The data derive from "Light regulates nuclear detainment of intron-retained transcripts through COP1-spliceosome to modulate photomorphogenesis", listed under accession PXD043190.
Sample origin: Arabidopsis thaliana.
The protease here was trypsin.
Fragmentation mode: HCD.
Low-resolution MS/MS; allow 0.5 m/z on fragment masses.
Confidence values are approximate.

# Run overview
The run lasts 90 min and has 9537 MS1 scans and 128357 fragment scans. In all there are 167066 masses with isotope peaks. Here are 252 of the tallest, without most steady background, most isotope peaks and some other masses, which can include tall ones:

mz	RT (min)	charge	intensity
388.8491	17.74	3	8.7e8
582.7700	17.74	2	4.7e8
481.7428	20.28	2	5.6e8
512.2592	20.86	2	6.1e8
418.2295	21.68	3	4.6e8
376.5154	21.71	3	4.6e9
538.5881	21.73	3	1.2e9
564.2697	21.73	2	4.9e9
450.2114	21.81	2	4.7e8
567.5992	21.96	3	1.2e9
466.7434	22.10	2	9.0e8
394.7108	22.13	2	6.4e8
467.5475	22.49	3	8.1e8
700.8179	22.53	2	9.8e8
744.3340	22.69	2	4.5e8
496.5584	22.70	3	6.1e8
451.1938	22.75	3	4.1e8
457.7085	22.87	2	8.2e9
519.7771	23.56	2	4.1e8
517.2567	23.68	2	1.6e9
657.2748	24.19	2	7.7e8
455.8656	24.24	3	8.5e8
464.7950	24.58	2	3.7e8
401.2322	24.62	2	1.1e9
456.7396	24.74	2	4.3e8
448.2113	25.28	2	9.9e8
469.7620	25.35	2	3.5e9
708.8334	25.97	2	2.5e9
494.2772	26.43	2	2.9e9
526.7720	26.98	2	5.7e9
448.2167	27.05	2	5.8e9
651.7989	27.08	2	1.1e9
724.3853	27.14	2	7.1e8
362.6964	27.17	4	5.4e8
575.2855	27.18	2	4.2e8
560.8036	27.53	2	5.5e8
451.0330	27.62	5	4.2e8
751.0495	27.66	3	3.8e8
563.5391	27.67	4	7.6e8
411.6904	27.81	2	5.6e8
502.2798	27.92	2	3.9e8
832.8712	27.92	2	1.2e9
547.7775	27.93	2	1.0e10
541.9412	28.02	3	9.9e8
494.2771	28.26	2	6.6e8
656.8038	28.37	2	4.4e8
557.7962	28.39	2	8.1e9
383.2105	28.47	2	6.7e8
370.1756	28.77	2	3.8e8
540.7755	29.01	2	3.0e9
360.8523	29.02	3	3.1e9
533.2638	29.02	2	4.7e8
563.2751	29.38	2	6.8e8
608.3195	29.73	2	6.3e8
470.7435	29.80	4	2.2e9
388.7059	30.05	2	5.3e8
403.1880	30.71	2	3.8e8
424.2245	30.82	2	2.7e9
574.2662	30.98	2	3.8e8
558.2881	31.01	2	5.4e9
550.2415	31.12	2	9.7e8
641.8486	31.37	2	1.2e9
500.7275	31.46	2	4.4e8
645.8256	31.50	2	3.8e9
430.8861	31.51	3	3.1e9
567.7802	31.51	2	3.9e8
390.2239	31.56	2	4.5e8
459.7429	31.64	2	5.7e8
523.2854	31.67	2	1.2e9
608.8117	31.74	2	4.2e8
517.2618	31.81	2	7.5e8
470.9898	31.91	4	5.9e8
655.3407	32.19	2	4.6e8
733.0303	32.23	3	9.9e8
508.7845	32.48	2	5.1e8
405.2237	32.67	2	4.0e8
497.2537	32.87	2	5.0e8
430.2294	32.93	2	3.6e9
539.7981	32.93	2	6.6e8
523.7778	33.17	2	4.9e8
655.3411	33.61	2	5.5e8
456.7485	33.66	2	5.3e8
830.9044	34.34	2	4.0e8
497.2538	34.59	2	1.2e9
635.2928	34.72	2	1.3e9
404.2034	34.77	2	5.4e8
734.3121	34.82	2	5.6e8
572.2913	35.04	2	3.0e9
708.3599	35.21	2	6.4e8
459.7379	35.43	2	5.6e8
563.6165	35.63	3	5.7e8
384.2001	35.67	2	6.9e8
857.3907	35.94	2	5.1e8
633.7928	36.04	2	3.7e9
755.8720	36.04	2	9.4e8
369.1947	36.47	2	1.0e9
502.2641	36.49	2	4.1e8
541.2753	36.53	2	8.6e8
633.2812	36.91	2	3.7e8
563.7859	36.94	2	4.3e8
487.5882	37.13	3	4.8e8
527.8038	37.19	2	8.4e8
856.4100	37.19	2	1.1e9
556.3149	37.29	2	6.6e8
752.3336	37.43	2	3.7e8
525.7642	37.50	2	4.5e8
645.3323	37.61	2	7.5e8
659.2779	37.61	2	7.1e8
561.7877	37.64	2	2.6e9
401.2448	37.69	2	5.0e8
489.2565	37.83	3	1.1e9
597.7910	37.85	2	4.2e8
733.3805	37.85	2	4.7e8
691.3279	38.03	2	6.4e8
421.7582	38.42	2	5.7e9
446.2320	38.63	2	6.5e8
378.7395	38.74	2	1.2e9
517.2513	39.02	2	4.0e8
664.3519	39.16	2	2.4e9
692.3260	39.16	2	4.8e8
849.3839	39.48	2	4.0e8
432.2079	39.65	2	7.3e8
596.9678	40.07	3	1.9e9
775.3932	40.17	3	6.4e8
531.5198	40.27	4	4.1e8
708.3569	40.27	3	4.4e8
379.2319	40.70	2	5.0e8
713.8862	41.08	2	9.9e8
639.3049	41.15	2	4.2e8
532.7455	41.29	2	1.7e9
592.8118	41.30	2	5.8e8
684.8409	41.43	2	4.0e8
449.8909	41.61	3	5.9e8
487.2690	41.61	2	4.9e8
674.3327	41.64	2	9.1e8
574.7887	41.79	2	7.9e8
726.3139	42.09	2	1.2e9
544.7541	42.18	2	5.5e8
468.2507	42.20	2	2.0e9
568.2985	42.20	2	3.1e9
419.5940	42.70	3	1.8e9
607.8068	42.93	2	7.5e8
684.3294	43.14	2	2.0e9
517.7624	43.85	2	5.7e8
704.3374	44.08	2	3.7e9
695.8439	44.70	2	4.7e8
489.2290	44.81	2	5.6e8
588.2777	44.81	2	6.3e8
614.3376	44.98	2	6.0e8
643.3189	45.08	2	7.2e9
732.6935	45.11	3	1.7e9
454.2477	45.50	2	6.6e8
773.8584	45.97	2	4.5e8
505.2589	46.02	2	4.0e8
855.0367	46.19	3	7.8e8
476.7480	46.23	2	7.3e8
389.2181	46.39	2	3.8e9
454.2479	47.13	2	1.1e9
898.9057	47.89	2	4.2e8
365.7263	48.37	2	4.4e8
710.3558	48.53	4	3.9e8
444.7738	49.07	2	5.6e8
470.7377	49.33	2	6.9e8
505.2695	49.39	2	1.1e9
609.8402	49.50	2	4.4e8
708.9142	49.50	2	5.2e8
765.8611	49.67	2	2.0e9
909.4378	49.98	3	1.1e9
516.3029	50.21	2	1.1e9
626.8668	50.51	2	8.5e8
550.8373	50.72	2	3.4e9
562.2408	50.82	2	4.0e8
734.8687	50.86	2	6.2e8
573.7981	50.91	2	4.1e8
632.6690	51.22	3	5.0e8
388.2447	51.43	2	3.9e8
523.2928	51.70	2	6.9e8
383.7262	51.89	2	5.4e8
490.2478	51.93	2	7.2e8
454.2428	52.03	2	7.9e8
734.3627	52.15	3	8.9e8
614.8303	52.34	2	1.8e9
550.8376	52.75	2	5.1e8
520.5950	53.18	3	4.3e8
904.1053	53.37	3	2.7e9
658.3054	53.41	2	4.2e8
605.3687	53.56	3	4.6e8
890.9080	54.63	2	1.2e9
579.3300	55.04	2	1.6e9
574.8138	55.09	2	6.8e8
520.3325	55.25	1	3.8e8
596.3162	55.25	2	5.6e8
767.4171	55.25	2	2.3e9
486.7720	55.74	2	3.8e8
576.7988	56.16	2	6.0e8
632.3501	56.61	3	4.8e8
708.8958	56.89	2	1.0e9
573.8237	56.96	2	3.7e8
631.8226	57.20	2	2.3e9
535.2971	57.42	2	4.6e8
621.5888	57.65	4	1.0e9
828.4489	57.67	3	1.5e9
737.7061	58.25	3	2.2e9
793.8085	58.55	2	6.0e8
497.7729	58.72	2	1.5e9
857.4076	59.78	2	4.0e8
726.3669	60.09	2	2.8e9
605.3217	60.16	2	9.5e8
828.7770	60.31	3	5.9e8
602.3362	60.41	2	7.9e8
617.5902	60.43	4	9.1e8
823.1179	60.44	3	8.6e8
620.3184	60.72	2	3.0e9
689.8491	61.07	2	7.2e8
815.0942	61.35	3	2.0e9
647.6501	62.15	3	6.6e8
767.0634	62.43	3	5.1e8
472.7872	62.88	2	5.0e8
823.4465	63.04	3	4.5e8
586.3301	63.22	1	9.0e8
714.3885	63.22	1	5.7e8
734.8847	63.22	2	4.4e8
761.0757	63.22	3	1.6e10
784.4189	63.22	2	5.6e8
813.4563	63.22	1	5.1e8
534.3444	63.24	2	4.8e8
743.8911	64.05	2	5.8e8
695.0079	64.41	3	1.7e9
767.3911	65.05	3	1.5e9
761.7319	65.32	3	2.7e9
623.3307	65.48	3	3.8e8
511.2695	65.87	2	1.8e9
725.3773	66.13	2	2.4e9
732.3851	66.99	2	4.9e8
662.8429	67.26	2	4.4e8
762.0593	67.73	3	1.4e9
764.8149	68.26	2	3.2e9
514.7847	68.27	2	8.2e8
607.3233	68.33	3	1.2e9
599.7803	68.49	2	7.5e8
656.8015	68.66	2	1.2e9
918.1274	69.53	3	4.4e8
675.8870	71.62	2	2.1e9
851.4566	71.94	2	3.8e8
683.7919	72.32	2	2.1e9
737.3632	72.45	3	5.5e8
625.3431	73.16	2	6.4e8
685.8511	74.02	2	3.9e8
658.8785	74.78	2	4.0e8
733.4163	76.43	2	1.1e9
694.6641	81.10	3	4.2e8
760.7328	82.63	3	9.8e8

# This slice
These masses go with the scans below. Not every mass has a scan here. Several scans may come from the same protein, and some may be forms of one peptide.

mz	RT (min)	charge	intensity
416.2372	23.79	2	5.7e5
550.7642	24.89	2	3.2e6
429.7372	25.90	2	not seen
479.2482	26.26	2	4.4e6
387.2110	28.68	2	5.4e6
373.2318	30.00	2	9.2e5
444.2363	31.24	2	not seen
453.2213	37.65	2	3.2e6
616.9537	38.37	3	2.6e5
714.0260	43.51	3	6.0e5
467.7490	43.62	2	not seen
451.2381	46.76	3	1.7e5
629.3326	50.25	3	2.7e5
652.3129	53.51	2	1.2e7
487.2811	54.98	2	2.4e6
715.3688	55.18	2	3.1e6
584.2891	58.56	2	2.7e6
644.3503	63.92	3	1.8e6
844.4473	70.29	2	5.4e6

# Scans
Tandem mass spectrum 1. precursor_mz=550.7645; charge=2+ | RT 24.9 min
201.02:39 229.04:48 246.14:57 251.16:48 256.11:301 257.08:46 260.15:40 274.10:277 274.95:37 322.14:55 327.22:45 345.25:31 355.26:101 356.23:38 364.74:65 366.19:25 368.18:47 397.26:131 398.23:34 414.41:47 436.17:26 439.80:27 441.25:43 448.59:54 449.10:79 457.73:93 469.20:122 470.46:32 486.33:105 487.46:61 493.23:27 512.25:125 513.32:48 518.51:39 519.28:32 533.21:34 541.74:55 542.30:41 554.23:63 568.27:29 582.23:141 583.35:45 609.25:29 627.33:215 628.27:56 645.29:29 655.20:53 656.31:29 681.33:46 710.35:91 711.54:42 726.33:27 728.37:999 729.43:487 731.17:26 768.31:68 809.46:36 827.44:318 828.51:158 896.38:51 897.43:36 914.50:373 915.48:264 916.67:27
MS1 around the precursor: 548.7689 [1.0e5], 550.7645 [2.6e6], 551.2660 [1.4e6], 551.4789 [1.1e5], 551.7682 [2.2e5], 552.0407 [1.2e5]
Matched peaks:
  260.15 y2
  397.26 y3
  512.25 y4
  627.33 y5
  728.37 y6
  827.44 y7
  914.50 y8
  457.73 y8++
  274.10 b3
  609.25 y5-H2O
  710.35 y6-H2O
  809.46 y7-H2O
  896.38 y8-H2O
  256.11 b3-H2O
  355.26 b4-H2O
  246.14 a3
  345.25 a4
  398.23 y3 13C
  513.32 y4 13C
  628.27 y5 13C
  711.54 y6-H2O 13C
  729.43 y6 13C
  828.51 y7 13C
  915.48 y8 13C
Top candidate: DASVTDDHLK
Certainty: very high
From: Polyadenylate-binding protein RBP45B (RBP45B, Q9SAB3)

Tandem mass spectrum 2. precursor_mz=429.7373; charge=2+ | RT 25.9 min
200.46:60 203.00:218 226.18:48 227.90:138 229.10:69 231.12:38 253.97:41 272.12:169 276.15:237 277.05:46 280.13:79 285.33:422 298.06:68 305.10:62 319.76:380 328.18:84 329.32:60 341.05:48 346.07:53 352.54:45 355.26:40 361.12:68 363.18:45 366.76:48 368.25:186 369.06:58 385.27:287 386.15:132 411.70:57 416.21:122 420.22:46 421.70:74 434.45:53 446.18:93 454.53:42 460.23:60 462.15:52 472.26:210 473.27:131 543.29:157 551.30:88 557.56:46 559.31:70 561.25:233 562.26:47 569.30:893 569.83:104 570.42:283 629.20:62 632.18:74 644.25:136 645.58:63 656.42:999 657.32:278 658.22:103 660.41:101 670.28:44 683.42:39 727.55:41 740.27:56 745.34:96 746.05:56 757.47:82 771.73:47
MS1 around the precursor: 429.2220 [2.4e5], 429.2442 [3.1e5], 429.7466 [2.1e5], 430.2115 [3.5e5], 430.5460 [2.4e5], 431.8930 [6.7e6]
Matched peaks:
  385.27 y3
  472.26 y4
  569.30 y5
  285.33 y5++
  656.42 y6
  757.47 y7
  203.00 b2
  368.25 y3-NH3
  551.30 y5-H2O
  319.76 y6-H2O++
  272.12 b3-H2O
  446.18 a5
  543.29 a6
  369.06 y3-NH3 13C
  657.32 y6 13C
Top candidate: TTSPSPLR
Certainty: high

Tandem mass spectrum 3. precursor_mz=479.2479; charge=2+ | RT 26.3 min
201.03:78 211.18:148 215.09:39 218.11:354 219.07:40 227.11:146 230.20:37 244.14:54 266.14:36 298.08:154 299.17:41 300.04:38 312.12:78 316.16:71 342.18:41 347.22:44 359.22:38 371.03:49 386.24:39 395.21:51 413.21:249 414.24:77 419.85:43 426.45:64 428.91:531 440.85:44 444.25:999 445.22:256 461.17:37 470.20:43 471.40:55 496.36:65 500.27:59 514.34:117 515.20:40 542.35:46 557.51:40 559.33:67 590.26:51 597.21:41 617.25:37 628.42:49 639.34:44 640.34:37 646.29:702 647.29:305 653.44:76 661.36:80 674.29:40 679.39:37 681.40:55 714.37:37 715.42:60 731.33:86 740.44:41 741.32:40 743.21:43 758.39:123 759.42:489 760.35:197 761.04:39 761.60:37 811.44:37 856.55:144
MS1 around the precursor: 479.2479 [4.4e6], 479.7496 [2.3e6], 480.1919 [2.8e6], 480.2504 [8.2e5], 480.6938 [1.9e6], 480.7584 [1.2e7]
Matched peaks:
  218.11 y2
  347.22 y3
  444.25 y4
  559.33 y5
  646.29 y6
  759.42 y7
  856.55 y8
  428.91 y8++
  312.12 b3
  514.34 b5
  740.44 b7
  811.44 b8
  496.36 b5-H2O
  445.22 y4 13C
  515.20 b5 13C
  647.29 y6 13C
  760.35 y7 13C
Top candidate: TPISDPEAK
Certainty: very high
From: NADH-cytochrome b5 reductase-like protein (CBR2, P83291)

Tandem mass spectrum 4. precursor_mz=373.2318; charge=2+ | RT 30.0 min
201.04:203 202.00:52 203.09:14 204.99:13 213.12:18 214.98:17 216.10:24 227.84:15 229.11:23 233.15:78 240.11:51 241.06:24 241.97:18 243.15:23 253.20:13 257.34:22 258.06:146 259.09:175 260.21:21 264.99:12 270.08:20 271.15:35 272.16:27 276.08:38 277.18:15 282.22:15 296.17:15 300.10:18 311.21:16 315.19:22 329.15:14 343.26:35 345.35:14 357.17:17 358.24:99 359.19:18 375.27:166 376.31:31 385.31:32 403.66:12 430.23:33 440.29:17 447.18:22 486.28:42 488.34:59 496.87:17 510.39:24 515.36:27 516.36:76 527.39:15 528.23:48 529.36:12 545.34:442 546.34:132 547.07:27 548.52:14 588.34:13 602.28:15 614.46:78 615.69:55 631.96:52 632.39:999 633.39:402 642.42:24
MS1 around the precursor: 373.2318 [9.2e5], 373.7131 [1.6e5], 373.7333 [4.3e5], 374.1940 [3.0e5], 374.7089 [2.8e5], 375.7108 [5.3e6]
Matched peaks:
  276.08 y2
  375.27 y3
  488.34 y4
  545.34 y5
  632.39 y6
  201.04 b2
  258.06 b3
  259.09 y2-NH3
  358.24 y3-NH3
  528.23 y5-NH3
  240.11 b3-H2O
  359.19 y3-NH3 13C
  376.31 y3 13C
  529.36 y5-NH3 13C
  546.34 y5 13C
  633.39 y6 13C
Top candidate: ISGIVTR
Certainty: very high
From: DNA replication licensing factor MCM7 (MCM7, P43299)

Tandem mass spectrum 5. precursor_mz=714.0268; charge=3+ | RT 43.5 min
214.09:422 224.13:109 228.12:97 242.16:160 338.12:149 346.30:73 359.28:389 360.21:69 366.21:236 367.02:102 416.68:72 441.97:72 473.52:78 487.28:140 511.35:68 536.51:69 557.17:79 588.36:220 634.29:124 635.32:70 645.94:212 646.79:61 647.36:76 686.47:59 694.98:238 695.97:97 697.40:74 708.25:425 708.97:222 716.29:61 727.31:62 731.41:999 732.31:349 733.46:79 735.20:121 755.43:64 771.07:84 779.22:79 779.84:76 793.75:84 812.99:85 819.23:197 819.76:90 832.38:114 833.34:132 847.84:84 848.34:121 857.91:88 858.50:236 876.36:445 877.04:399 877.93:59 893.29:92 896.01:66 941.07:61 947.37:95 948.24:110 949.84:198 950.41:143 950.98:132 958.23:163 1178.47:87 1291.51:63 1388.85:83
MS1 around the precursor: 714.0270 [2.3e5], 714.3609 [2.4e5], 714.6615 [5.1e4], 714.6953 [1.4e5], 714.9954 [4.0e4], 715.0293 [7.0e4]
Matched peaks:
  359.28 y3
  487.28 y4
  634.29 y5
  731.41 y6
  366.21 y6++
  832.38 y7
  947.37 y8
  1291.51 y11
  694.98 y12++
  793.75 y14++
  857.91 y15++
  893.29 y16++
  949.84 y17++
  242.16 b2
  941.07 y17-H2O++
  224.13 b2-H2O
  536.51 b5-H2O
  473.52 b9-H2O++
  588.36 b11-H2O++
  645.94 b12-H2O++
  214.09 a2
  708.25 prec-H2O+++
  360.21 y3 13C
  732.31 y6 13C
Top candidate: QIIAKPTPNDDDTPFQPSR
Certainty: very high
From: Uncharacterized protein At4g15545 (At4g15545, Q93W28)

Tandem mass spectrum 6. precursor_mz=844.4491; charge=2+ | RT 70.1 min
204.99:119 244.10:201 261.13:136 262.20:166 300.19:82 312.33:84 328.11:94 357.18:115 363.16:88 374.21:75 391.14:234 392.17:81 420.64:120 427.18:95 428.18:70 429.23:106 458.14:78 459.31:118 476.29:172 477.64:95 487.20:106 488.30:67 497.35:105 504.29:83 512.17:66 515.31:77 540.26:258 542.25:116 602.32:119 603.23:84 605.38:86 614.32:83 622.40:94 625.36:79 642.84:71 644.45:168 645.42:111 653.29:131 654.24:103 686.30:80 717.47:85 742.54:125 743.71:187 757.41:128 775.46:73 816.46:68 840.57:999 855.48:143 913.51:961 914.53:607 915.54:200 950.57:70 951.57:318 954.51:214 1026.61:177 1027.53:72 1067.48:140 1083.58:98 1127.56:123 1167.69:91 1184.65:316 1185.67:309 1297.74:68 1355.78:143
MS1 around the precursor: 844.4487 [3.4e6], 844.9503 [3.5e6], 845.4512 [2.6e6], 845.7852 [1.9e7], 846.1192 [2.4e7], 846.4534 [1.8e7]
Matched peaks:
  261.13 y2
  374.21 y3
  602.32 y5
  717.47 y6
  816.46 y7
  913.51 y8
  1026.61 y9
  1127.56 y10
  1184.65 y11
  1297.74 y12
  742.54 y14++
  204.99 b2
  262.20 b3
  391.14 b4
  504.29 b5
  775.46 b8
  357.18 y3-NH3
  757.41 b8-H2O
  363.16 a4
  476.29 a5
  244.10 b3-H2O or y2-NH3
  487.20 y4 or b5-NH3
  392.17 b4 13C
  914.53 y8 13C
  1027.53 y9 13C
Top candidate: FGGELGTIPVDDLINK
Certainty: very high
From: Threonine--tRNA ligase, chloroplastic/mitochondrial 2 (EMB2761, F4IFC5)

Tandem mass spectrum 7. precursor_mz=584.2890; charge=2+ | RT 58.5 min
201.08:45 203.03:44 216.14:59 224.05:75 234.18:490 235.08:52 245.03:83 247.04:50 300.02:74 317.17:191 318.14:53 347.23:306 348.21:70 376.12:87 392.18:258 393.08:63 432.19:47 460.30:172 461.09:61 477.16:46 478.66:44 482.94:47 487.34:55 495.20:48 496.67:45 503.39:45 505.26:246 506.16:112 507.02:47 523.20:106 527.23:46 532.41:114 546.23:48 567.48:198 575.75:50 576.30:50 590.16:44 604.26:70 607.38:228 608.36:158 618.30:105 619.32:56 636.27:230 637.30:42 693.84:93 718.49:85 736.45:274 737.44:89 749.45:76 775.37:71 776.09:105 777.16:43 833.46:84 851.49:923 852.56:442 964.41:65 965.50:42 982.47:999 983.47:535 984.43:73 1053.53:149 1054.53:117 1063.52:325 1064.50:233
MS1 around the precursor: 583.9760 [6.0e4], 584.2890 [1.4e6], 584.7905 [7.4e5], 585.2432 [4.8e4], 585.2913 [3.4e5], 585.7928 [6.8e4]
Matched peaks:
  234.18 y2
  347.23 y3
  460.30 y4
  607.38 y5
  736.45 y6
  851.49 y7
  982.47 y8
  1053.53 y9
  527.23 y9++
  317.17 b3
  432.19 b4
  216.14 y2-H2O
  718.49 y6-H2O
  833.46 y7-H2O
  964.41 y8-H2O
  300.02 b3-NH3
  737.44 y6 13C
  852.56 y7 13C
  983.47 y8 13C
  1054.53 y9 13C
Top candidate: NAMDEFLISK
Certainty: very high
From: At5g45170 (At5g45170, Q6NMA9)

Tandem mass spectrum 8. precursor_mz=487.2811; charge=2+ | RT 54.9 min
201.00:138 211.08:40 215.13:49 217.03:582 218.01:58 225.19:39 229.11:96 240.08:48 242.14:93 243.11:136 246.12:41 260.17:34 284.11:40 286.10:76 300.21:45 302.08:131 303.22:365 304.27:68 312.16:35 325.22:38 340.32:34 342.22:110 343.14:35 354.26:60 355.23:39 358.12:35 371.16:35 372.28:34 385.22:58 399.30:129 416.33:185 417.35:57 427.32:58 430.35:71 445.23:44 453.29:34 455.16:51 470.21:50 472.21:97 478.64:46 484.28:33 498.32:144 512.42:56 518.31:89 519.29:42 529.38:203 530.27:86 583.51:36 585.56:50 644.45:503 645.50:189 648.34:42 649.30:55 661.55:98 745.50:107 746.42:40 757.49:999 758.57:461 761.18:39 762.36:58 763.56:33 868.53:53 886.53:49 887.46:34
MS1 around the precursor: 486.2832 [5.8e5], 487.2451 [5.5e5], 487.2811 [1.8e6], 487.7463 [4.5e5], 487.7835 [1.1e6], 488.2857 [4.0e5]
Matched peaks:
  246.12 y2
  303.22 y3
  416.33 y4
  529.38 y5
  644.45 y6
  757.49 y7
  886.53 y8
  217.03 b2
  445.23 b4
  229.11 y2-NH3
  399.30 y4-NH3
  512.42 y5-NH3
  868.53 y8-H2O
  312.16 b3-H2O
  302.08 a3
  417.35 y4 13C
  530.27 y5 13C
  645.50 y6 13C
  758.57 y7 13C
  887.46 y8 13C
Top candidate: SELDLIGVK
Certainty: very high
From: IAA-amino acid hydrolase ILR1-like 1 (ILL1, P54969)

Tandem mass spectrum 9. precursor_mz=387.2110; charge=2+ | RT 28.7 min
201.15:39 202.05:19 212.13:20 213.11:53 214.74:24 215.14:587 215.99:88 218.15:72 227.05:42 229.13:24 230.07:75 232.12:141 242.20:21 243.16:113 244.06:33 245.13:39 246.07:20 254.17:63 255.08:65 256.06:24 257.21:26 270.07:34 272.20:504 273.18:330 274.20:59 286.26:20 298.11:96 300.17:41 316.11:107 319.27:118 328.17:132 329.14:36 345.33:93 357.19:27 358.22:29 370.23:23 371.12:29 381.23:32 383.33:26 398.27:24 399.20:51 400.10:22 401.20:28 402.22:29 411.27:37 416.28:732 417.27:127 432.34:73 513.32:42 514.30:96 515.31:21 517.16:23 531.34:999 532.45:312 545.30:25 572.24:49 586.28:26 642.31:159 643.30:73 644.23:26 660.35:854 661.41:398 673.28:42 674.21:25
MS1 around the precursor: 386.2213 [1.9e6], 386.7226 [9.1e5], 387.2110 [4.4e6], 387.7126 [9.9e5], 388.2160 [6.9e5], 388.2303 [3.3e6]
Matched peaks:
  232.12 y2
  345.33 y3
  416.28 y4
  531.34 y5
  660.35 y6
  243.16 b2
  358.22 b3
  328.17 y3-NH3
  513.32 y5-H2O
  642.31 y6-H2O
  411.27 b4-H2O
  215.14 a2
  514.30 y5-NH3 or a5
  417.27 y4 13C
  532.45 y5 13C
  661.41 y6 13C
Top candidate: IEDALGR
Certainty: high
From: Threonine--tRNA ligase, chloroplastic/mitochondrial 2 (EMB2761, F4IFC5)

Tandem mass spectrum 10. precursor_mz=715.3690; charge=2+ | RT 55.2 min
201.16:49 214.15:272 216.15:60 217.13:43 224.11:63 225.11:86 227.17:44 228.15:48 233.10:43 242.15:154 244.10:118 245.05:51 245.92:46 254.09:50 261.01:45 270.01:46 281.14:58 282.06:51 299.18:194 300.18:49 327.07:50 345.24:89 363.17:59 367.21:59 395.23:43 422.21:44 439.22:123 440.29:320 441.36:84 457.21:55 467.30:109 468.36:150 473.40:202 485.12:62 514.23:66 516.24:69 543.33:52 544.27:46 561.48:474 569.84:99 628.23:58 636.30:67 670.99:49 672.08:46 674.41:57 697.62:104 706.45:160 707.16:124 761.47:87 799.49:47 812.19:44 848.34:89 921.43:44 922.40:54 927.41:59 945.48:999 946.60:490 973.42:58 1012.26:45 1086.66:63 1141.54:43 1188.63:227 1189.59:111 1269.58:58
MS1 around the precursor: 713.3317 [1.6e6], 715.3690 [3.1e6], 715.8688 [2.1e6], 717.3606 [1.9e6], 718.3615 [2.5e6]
Matched peaks:
  363.17 y3
  561.48 y5
  674.41 y6
  761.47 y7
  848.34 y8
  945.48 y9
  473.40 y9++
  1188.63 y11
  242.15 b2
  299.18 b3
  485.12 b4
  345.24 y3-H2O
  543.33 y5-H2O
  927.41 y9-H2O
  224.11 b2-H2O
  225.11 b2-NH3
  281.14 b3-H2O
  467.30 b4-H2O
  468.36 b4-NH3
  214.15 a2
  457.21 a4
  706.45 prec-H2O++
  707.16 prec-NH3++
  946.60 y9 13C
  1189.59 y11 13C
Top candidate: QIGWPSSLPTSEK
Certainty: very high
From: At5g45170 (At5g45170, Q6NMA9)

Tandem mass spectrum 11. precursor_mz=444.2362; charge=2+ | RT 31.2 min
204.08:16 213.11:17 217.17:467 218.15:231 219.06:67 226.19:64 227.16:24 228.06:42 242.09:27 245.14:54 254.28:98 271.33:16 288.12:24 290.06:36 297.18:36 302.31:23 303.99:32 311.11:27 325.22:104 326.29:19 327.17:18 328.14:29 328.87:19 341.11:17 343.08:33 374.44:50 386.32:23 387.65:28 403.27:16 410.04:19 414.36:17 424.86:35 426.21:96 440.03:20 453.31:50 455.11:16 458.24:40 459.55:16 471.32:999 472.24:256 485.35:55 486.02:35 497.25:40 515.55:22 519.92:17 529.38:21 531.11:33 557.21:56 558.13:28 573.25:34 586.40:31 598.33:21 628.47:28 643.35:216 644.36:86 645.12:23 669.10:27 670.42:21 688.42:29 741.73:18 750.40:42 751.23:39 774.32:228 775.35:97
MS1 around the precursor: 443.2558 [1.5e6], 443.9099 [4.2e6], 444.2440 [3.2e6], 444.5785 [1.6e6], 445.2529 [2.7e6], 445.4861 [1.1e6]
Matched peaks:
  218.15 y2
  471.32 y5
  586.40 y6
  643.35 y7
  774.32 y8
  245.14 b2
  302.31 b3
  670.42 b7
  453.31 y5-H2O
  217.17 a2
  472.24 y5 13C
  644.36 y7 13C
  775.35 y8 13C
Top candidate: LMGDPGVAK
Certainty: very high
From: DNA replication licensing factor MCM7 (MCM7, P43299)

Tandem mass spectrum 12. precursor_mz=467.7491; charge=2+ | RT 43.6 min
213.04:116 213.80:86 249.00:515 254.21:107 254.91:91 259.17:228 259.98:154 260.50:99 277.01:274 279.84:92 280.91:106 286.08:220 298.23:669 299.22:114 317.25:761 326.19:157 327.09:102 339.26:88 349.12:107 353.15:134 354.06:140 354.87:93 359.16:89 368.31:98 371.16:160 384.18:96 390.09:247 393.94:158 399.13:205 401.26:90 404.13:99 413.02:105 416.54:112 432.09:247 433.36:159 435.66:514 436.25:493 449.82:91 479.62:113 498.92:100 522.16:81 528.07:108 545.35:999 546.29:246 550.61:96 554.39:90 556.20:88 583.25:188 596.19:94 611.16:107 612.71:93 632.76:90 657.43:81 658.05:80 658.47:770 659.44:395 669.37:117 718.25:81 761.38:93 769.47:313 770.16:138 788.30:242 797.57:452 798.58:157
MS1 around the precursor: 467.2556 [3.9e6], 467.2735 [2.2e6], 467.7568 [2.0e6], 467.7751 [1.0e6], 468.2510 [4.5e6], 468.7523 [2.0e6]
Matched peaks:
  317.25 y3
  432.09 y4
  545.35 y5
  658.47 y6
  277.01 b2
  390.09 b3
  788.30 b7
  249.00 a2
  546.29 y5 13C
  659.44 y6 13C
Top candidate: M[Oxidation]EILDGIK
Certainty: very high
From: Threonine--tRNA ligase, chloroplastic/mitochondrial 2 (EMB2761, F4IFC5)

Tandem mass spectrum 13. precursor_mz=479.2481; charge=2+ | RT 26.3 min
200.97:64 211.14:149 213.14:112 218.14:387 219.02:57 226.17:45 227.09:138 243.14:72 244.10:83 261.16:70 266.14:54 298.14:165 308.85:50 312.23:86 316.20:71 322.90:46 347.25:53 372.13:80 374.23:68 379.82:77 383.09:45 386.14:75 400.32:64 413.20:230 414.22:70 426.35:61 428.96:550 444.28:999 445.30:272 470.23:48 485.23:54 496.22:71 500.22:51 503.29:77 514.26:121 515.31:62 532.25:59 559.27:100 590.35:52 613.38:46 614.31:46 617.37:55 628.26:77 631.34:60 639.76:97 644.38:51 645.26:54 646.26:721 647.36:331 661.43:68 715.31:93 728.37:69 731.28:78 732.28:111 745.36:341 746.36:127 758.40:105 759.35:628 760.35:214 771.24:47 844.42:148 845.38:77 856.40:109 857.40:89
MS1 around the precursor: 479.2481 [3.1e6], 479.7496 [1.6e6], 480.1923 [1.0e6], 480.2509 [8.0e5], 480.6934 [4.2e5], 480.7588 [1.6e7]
Same precursor as scan 3 and at about the same time. The peaks in common include that scan's y2, y3, y4, y5, y6, y7, y8 and y8++.
Matched peaks:
  218.14 y2
  347.25 y3
  444.28 y4
  559.27 y5
  646.26 y6
  759.35 y7
  856.40 y8
  428.96 y8++
  312.23 b3
  514.26 b5
  628.26 y6-H2O
  496.22 b5-H2O
  445.30 y4 13C
  647.36 y6 13C
  760.35 y7 13C
Top candidate: TPISDPEAK
Certainty: very high
From: NADH-cytochrome b5 reductase-like protein (CBR2, P83291)

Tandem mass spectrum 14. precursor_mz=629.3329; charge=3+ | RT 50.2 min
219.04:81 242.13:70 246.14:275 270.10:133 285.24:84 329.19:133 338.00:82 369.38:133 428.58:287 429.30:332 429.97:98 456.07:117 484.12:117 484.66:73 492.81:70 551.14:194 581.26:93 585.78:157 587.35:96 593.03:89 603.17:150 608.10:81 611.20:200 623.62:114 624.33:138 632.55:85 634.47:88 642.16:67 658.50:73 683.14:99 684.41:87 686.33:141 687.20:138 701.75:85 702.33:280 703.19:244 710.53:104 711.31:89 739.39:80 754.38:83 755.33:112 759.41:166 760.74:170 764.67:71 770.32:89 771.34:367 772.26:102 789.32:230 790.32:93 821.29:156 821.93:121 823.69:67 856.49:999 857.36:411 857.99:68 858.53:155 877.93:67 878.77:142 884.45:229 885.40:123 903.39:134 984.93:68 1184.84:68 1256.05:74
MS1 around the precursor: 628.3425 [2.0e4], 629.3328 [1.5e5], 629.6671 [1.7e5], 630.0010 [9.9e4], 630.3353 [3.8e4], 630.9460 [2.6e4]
Matched peaks:
  246.14 y2
  587.35 y5
  759.41 y7
  856.49 y8
  492.81 y9++
  1184.84 y11
  701.75 y13++
  770.32 y14++
  877.93 y16++
  219.04 b2
  484.12 b4
  789.32 b7
  684.41 y6-H2O
  771.34 b7-H2O
  329.19 y9+++ or b3-H2O
  593.03 y11++ or b11++
  702.33 b6 or y6
  623.62 prec-H2O+++
  790.32 b7 13C
  857.36 y8 13C
Top candidate: MSQHFASLKPGDVLEVK
Certainty: very high
From: NADH-cytochrome b5 reductase-like protein (CBR2, P83291)

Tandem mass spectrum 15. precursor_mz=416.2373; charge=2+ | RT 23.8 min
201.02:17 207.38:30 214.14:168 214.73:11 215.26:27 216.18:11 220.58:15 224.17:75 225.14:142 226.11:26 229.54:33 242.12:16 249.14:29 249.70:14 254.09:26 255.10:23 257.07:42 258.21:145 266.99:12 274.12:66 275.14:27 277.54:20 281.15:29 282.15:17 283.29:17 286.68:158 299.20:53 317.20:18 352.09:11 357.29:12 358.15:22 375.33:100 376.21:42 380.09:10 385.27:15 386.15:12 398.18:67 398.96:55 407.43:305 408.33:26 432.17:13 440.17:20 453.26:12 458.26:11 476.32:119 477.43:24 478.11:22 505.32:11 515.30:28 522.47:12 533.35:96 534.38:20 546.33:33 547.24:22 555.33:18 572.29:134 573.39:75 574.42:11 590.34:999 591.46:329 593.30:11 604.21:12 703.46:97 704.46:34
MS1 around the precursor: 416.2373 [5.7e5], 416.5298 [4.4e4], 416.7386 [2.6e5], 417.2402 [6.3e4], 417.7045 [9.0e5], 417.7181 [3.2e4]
Matched peaks:
  274.12 y2
  375.33 y3
  476.32 y4
  533.35 y5
  590.34 y6
  703.46 y7
  299.20 b3
  515.30 y5-H2O
  258.21 y5-H2O++
  572.29 y6-H2O
  286.68 y6-H2O++
  224.17 b2-H2O
  225.14 b2-NH3
  281.15 b3-H2O
  214.14 a2
  407.43 prec-H2O++
  477.43 y4 13C
  534.38 y5 13C
  591.46 y6 13C
  704.46 y7 13C
Top candidate: QLGGTTVR
Certainty: very high
From: Polyadenylate-binding protein RBP45B (RBP45B, Q9SAB3)

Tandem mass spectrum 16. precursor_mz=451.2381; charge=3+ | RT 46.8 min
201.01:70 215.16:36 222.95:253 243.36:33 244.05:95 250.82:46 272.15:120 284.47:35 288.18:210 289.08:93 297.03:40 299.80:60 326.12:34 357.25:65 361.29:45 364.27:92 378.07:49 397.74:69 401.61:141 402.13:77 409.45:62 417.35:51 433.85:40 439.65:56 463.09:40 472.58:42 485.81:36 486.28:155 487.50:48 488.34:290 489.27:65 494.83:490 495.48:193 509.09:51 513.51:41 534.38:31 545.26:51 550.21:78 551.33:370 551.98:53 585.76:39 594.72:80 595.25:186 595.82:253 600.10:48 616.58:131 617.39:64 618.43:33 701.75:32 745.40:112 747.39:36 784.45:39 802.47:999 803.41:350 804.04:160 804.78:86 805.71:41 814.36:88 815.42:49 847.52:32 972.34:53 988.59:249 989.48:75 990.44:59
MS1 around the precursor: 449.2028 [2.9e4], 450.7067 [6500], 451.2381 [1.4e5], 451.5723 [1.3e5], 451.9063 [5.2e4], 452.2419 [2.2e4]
Matched peaks:
  288.18 y2
  417.35 y3
  488.34 y4
  616.58 y5
  745.40 y6
  802.47 y7
  401.61 y7++
  988.59 y8
  494.83 y8++
  551.33 y9++
  595.25 y10++
  364.27 b3
  550.21 b4
  489.27 y4 13C
  617.39 y5 13C
  803.41 y7 13C
  989.48 y8 13C
Top candidate: YSLWGEKAEIR
Certainty: very high
From: Chlorophyllase-1 (CLH1, O22527)

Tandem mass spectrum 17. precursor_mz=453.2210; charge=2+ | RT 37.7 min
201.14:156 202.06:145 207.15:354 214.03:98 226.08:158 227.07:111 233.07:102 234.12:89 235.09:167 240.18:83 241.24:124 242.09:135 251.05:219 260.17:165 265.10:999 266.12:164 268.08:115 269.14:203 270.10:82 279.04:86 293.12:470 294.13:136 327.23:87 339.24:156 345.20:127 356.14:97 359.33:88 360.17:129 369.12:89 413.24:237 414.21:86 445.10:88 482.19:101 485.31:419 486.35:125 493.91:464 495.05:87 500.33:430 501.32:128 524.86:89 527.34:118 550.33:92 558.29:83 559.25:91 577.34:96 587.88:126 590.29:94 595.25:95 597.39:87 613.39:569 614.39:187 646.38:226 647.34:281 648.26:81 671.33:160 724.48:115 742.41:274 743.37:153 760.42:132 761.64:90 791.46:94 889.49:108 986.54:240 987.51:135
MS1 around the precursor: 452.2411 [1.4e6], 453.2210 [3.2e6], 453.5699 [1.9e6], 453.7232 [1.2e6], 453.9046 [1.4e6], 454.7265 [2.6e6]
Matched peaks:
  269.14 y2
  356.14 y3
  413.24 y4
  207.15 y4++
  500.33 y5
  613.39 y6
  742.41 y7
  293.12 b2
  550.33 b5
  265.10 a2
  414.21 y4 13C
  501.32 y5 13C
  614.39 y6 13C
  743.37 y7 13C
Top candidate: YELSGSLH
Certainty: very high
From: Threonine--tRNA ligase, chloroplastic/mitochondrial 2 (EMB2761, F4IFC5)

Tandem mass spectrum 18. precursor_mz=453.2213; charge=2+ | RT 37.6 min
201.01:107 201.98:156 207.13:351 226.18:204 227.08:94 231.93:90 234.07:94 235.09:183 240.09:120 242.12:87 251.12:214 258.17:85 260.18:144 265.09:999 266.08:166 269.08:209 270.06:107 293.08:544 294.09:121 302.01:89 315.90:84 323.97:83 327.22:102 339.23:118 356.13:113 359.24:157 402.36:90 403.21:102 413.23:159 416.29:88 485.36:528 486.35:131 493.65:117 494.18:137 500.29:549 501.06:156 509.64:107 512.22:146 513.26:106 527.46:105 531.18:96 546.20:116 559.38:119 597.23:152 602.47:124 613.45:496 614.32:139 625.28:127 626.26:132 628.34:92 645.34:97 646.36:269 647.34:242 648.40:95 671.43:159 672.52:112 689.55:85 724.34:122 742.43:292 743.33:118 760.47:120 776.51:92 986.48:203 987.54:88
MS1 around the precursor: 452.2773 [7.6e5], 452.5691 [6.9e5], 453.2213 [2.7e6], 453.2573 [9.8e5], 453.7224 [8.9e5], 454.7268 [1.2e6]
The same precursor as scan 17 and at about the same time. The peaks in common include scan 17's b2, y2, y3, y4, y4++, y5, y6 and y7.
Matched peaks:
  269.08 y2
  356.13 y3
  413.23 y4
  207.13 y4++
  500.29 y5
  613.45 y6
  742.43 y7
  293.08 b2
  724.34 y7-H2O
  265.09 a2
  614.32 y6 13C
  743.33 y7 13C
Top candidate: YELSGSLH
Certainty: very high
From: Threonine--tRNA ligase, chloroplastic/mitochondrial 2 (EMB2761, F4IFC5)

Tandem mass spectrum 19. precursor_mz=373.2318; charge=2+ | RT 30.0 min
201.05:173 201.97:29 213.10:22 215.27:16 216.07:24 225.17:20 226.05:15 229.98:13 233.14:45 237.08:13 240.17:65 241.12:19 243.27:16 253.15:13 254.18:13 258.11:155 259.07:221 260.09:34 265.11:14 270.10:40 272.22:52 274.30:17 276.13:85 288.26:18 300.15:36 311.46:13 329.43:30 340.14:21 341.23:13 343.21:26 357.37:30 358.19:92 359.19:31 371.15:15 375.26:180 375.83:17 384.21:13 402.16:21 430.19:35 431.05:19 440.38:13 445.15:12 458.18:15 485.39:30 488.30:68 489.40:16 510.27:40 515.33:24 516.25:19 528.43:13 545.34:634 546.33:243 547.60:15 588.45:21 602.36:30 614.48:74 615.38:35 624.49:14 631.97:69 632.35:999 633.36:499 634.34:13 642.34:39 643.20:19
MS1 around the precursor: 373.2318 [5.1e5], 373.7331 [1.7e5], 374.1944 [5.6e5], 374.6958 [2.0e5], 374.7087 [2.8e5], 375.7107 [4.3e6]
Same precursor as scan 4 and at about the same time. Shared peaks include scan 4's b2, b3, y2, y3, y4, y5 and y6.
Matched peaks:
  276.13 y2
  375.26 y3
  488.30 y4
  545.34 y5
  632.35 y6
  201.05 b2
  258.11 b3
  259.07 y2-NH3
  358.19 y3-NH3
  240.17 b3-H2O
  343.21 a4
  359.19 y3-NH3 13C
  489.40 y4 13C
  546.33 y5 13C
  633.36 y6 13C
Top candidate: ISGIVTR
Certainty: high
Next best: SLAVSLR (very low)
Another sequence also explains some of the peaks.
From: DNA replication licensing factor MCM7 (MCM7, P43299)

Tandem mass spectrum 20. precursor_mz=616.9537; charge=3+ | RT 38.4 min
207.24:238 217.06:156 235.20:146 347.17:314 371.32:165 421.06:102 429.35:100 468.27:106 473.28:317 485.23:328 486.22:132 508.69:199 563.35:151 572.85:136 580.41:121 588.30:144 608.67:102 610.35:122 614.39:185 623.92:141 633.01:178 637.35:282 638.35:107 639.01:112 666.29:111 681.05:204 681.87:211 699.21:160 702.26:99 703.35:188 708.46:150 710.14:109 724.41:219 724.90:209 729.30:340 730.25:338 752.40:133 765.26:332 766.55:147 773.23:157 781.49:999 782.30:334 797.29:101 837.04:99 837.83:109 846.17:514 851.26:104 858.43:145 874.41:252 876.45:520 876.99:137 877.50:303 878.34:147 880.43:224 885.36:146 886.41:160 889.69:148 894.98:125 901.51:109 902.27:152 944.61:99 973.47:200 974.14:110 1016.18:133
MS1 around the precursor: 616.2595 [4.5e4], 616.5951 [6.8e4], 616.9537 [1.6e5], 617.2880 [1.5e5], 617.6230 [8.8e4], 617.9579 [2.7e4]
Matched peaks:
  371.32 y3
  485.23 y4
  614.39 y5
  729.30 y6
  876.45 y7
  681.05 y11++
  724.41 y12++
  781.49 y13++
  846.17 y14++
  889.69 y15++
  874.41 b8
  973.47 b9
  837.83 b15++
  468.27 y4-NH3
  858.43 y7-H2O
  486.22 y4 13C
Top candidate: ASENSDRNVFDENPVR
Certainty: very high
From: Monofunctional riboflavin biosynthesis protein RIBA 3, chloroplastic (RIBA3, Q9FN89)

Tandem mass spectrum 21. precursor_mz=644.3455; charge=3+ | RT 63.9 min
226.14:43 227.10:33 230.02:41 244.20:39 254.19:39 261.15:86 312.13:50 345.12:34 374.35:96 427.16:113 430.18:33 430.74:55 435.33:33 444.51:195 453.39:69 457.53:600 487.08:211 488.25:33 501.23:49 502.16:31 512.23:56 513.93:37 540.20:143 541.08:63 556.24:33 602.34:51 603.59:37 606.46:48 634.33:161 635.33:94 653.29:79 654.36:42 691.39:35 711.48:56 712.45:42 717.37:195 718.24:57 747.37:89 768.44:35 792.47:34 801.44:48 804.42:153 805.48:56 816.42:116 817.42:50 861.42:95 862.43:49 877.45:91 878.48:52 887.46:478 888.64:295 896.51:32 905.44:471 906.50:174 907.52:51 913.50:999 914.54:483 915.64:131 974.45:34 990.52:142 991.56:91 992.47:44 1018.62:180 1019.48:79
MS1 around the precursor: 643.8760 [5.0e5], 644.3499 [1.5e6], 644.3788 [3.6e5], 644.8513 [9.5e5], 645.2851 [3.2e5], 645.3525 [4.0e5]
Against scan 6, this peptide measures about 243.13 Da heavier. Shared peaks include that scan's y2, y5, y6, y7 and y8. Shifted by that mass: that scan's b4 to 634.33 (b6 here), b5 to 747.37 (b7 here), b8 to 1018.62 (b10 here).
Matched peaks:
  261.15 y2
  602.34 y5
  717.37 y6
  816.42 y7
  913.50 y8
  457.53 y8++
  513.93 y9++
  634.33 b6
  747.37 b7
  804.42 b8
  905.44 b9
  453.39 b9++
  1018.62 b10
  896.51 y8-NH3
  226.14 b2-H2O
  430.18 b4-H2O
  887.46 b9-H2O
  374.35 b7++ or y3
  718.24 y6 13C
  805.48 b8 13C
  817.42 y7 13C
  888.64 b9-H2O 13C
  906.50 b9 13C
  914.54 y8 13C
  1019.48 b10 13C
Top candidate: SRFGGELGTIPVDDLINK
Certainty: very high
From: Threonine--tRNA ligase, chloroplastic/mitochondrial 2 (EMB2761, F4IFC5)

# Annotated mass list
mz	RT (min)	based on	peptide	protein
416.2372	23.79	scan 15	QLGGTTVR	RBP45B
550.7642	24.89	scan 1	DASVTDDHLK	RBP45B
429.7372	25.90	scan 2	TTSPSPLR	-
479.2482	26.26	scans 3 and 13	TPISDPEAK	CBR2
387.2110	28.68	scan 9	IEDALGR	EMB2761
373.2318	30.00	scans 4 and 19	ISGIVTR	MCM7
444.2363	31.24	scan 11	LMGDPGVAK	MCM7
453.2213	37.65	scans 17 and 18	YELSGSLH	EMB2761
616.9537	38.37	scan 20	ASENSDRNVFDENPVR	RIBA3
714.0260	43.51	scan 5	QIIAKPTPNDDDTPFQPSR	At4g15545
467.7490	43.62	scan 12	M[Oxidation]EILDGIK	EMB2761
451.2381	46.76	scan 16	YSLWGEKAEIR	CLH1
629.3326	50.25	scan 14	MSQHFASLKPGDVLEVK	CBR2
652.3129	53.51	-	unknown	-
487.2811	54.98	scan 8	SELDLIGVK	ILL1
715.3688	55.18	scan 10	QIGWPSSLPTSEK	At5g45170 (Q6NMA9)
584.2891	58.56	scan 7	NAMDEFLISK	At5g45170 (Q6NMA9)
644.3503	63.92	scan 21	SRFGGELGTIPVDDLINK	EMB2761
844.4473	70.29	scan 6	FGGELGTIPVDDLINK	EMB2761

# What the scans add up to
- Scans 1 and 15: 2 peptides of Polyadenylate-binding protein RBP45B (RBP45B, Q9SAB3). These scans cover residues 269-278 and 320-327 of its 405 residues.
- Scans 3, 13 and 14: 2 peptides of NADH-cytochrome b5 reductase-like protein (CBR2, P83291). These scans cover residues 136-144 and 159-175 of its 328 residues.
- Scans 4, 11 and 19: 2 peptides of DNA replication licensing factor MCM7 (MCM7, P43299). These scans cover residues 157-163 and 374-382 of its 716 residues.
- Scans 6, 9, 12, 17, 18 and 21: 5 peptides of Threonine--tRNA ligase, chloroplastic/mitochondrial 2 (EMB2761, F4IFC5). These scans cover residues 167-174, 377-384, 483-489 and 622-639 of its 650 residues.
- Scans 7 and 10: 2 peptides of At5g45170 (At5g45170, Q6NMA9). These scans cover residues 140-152 and 165-174 of its 372 residues.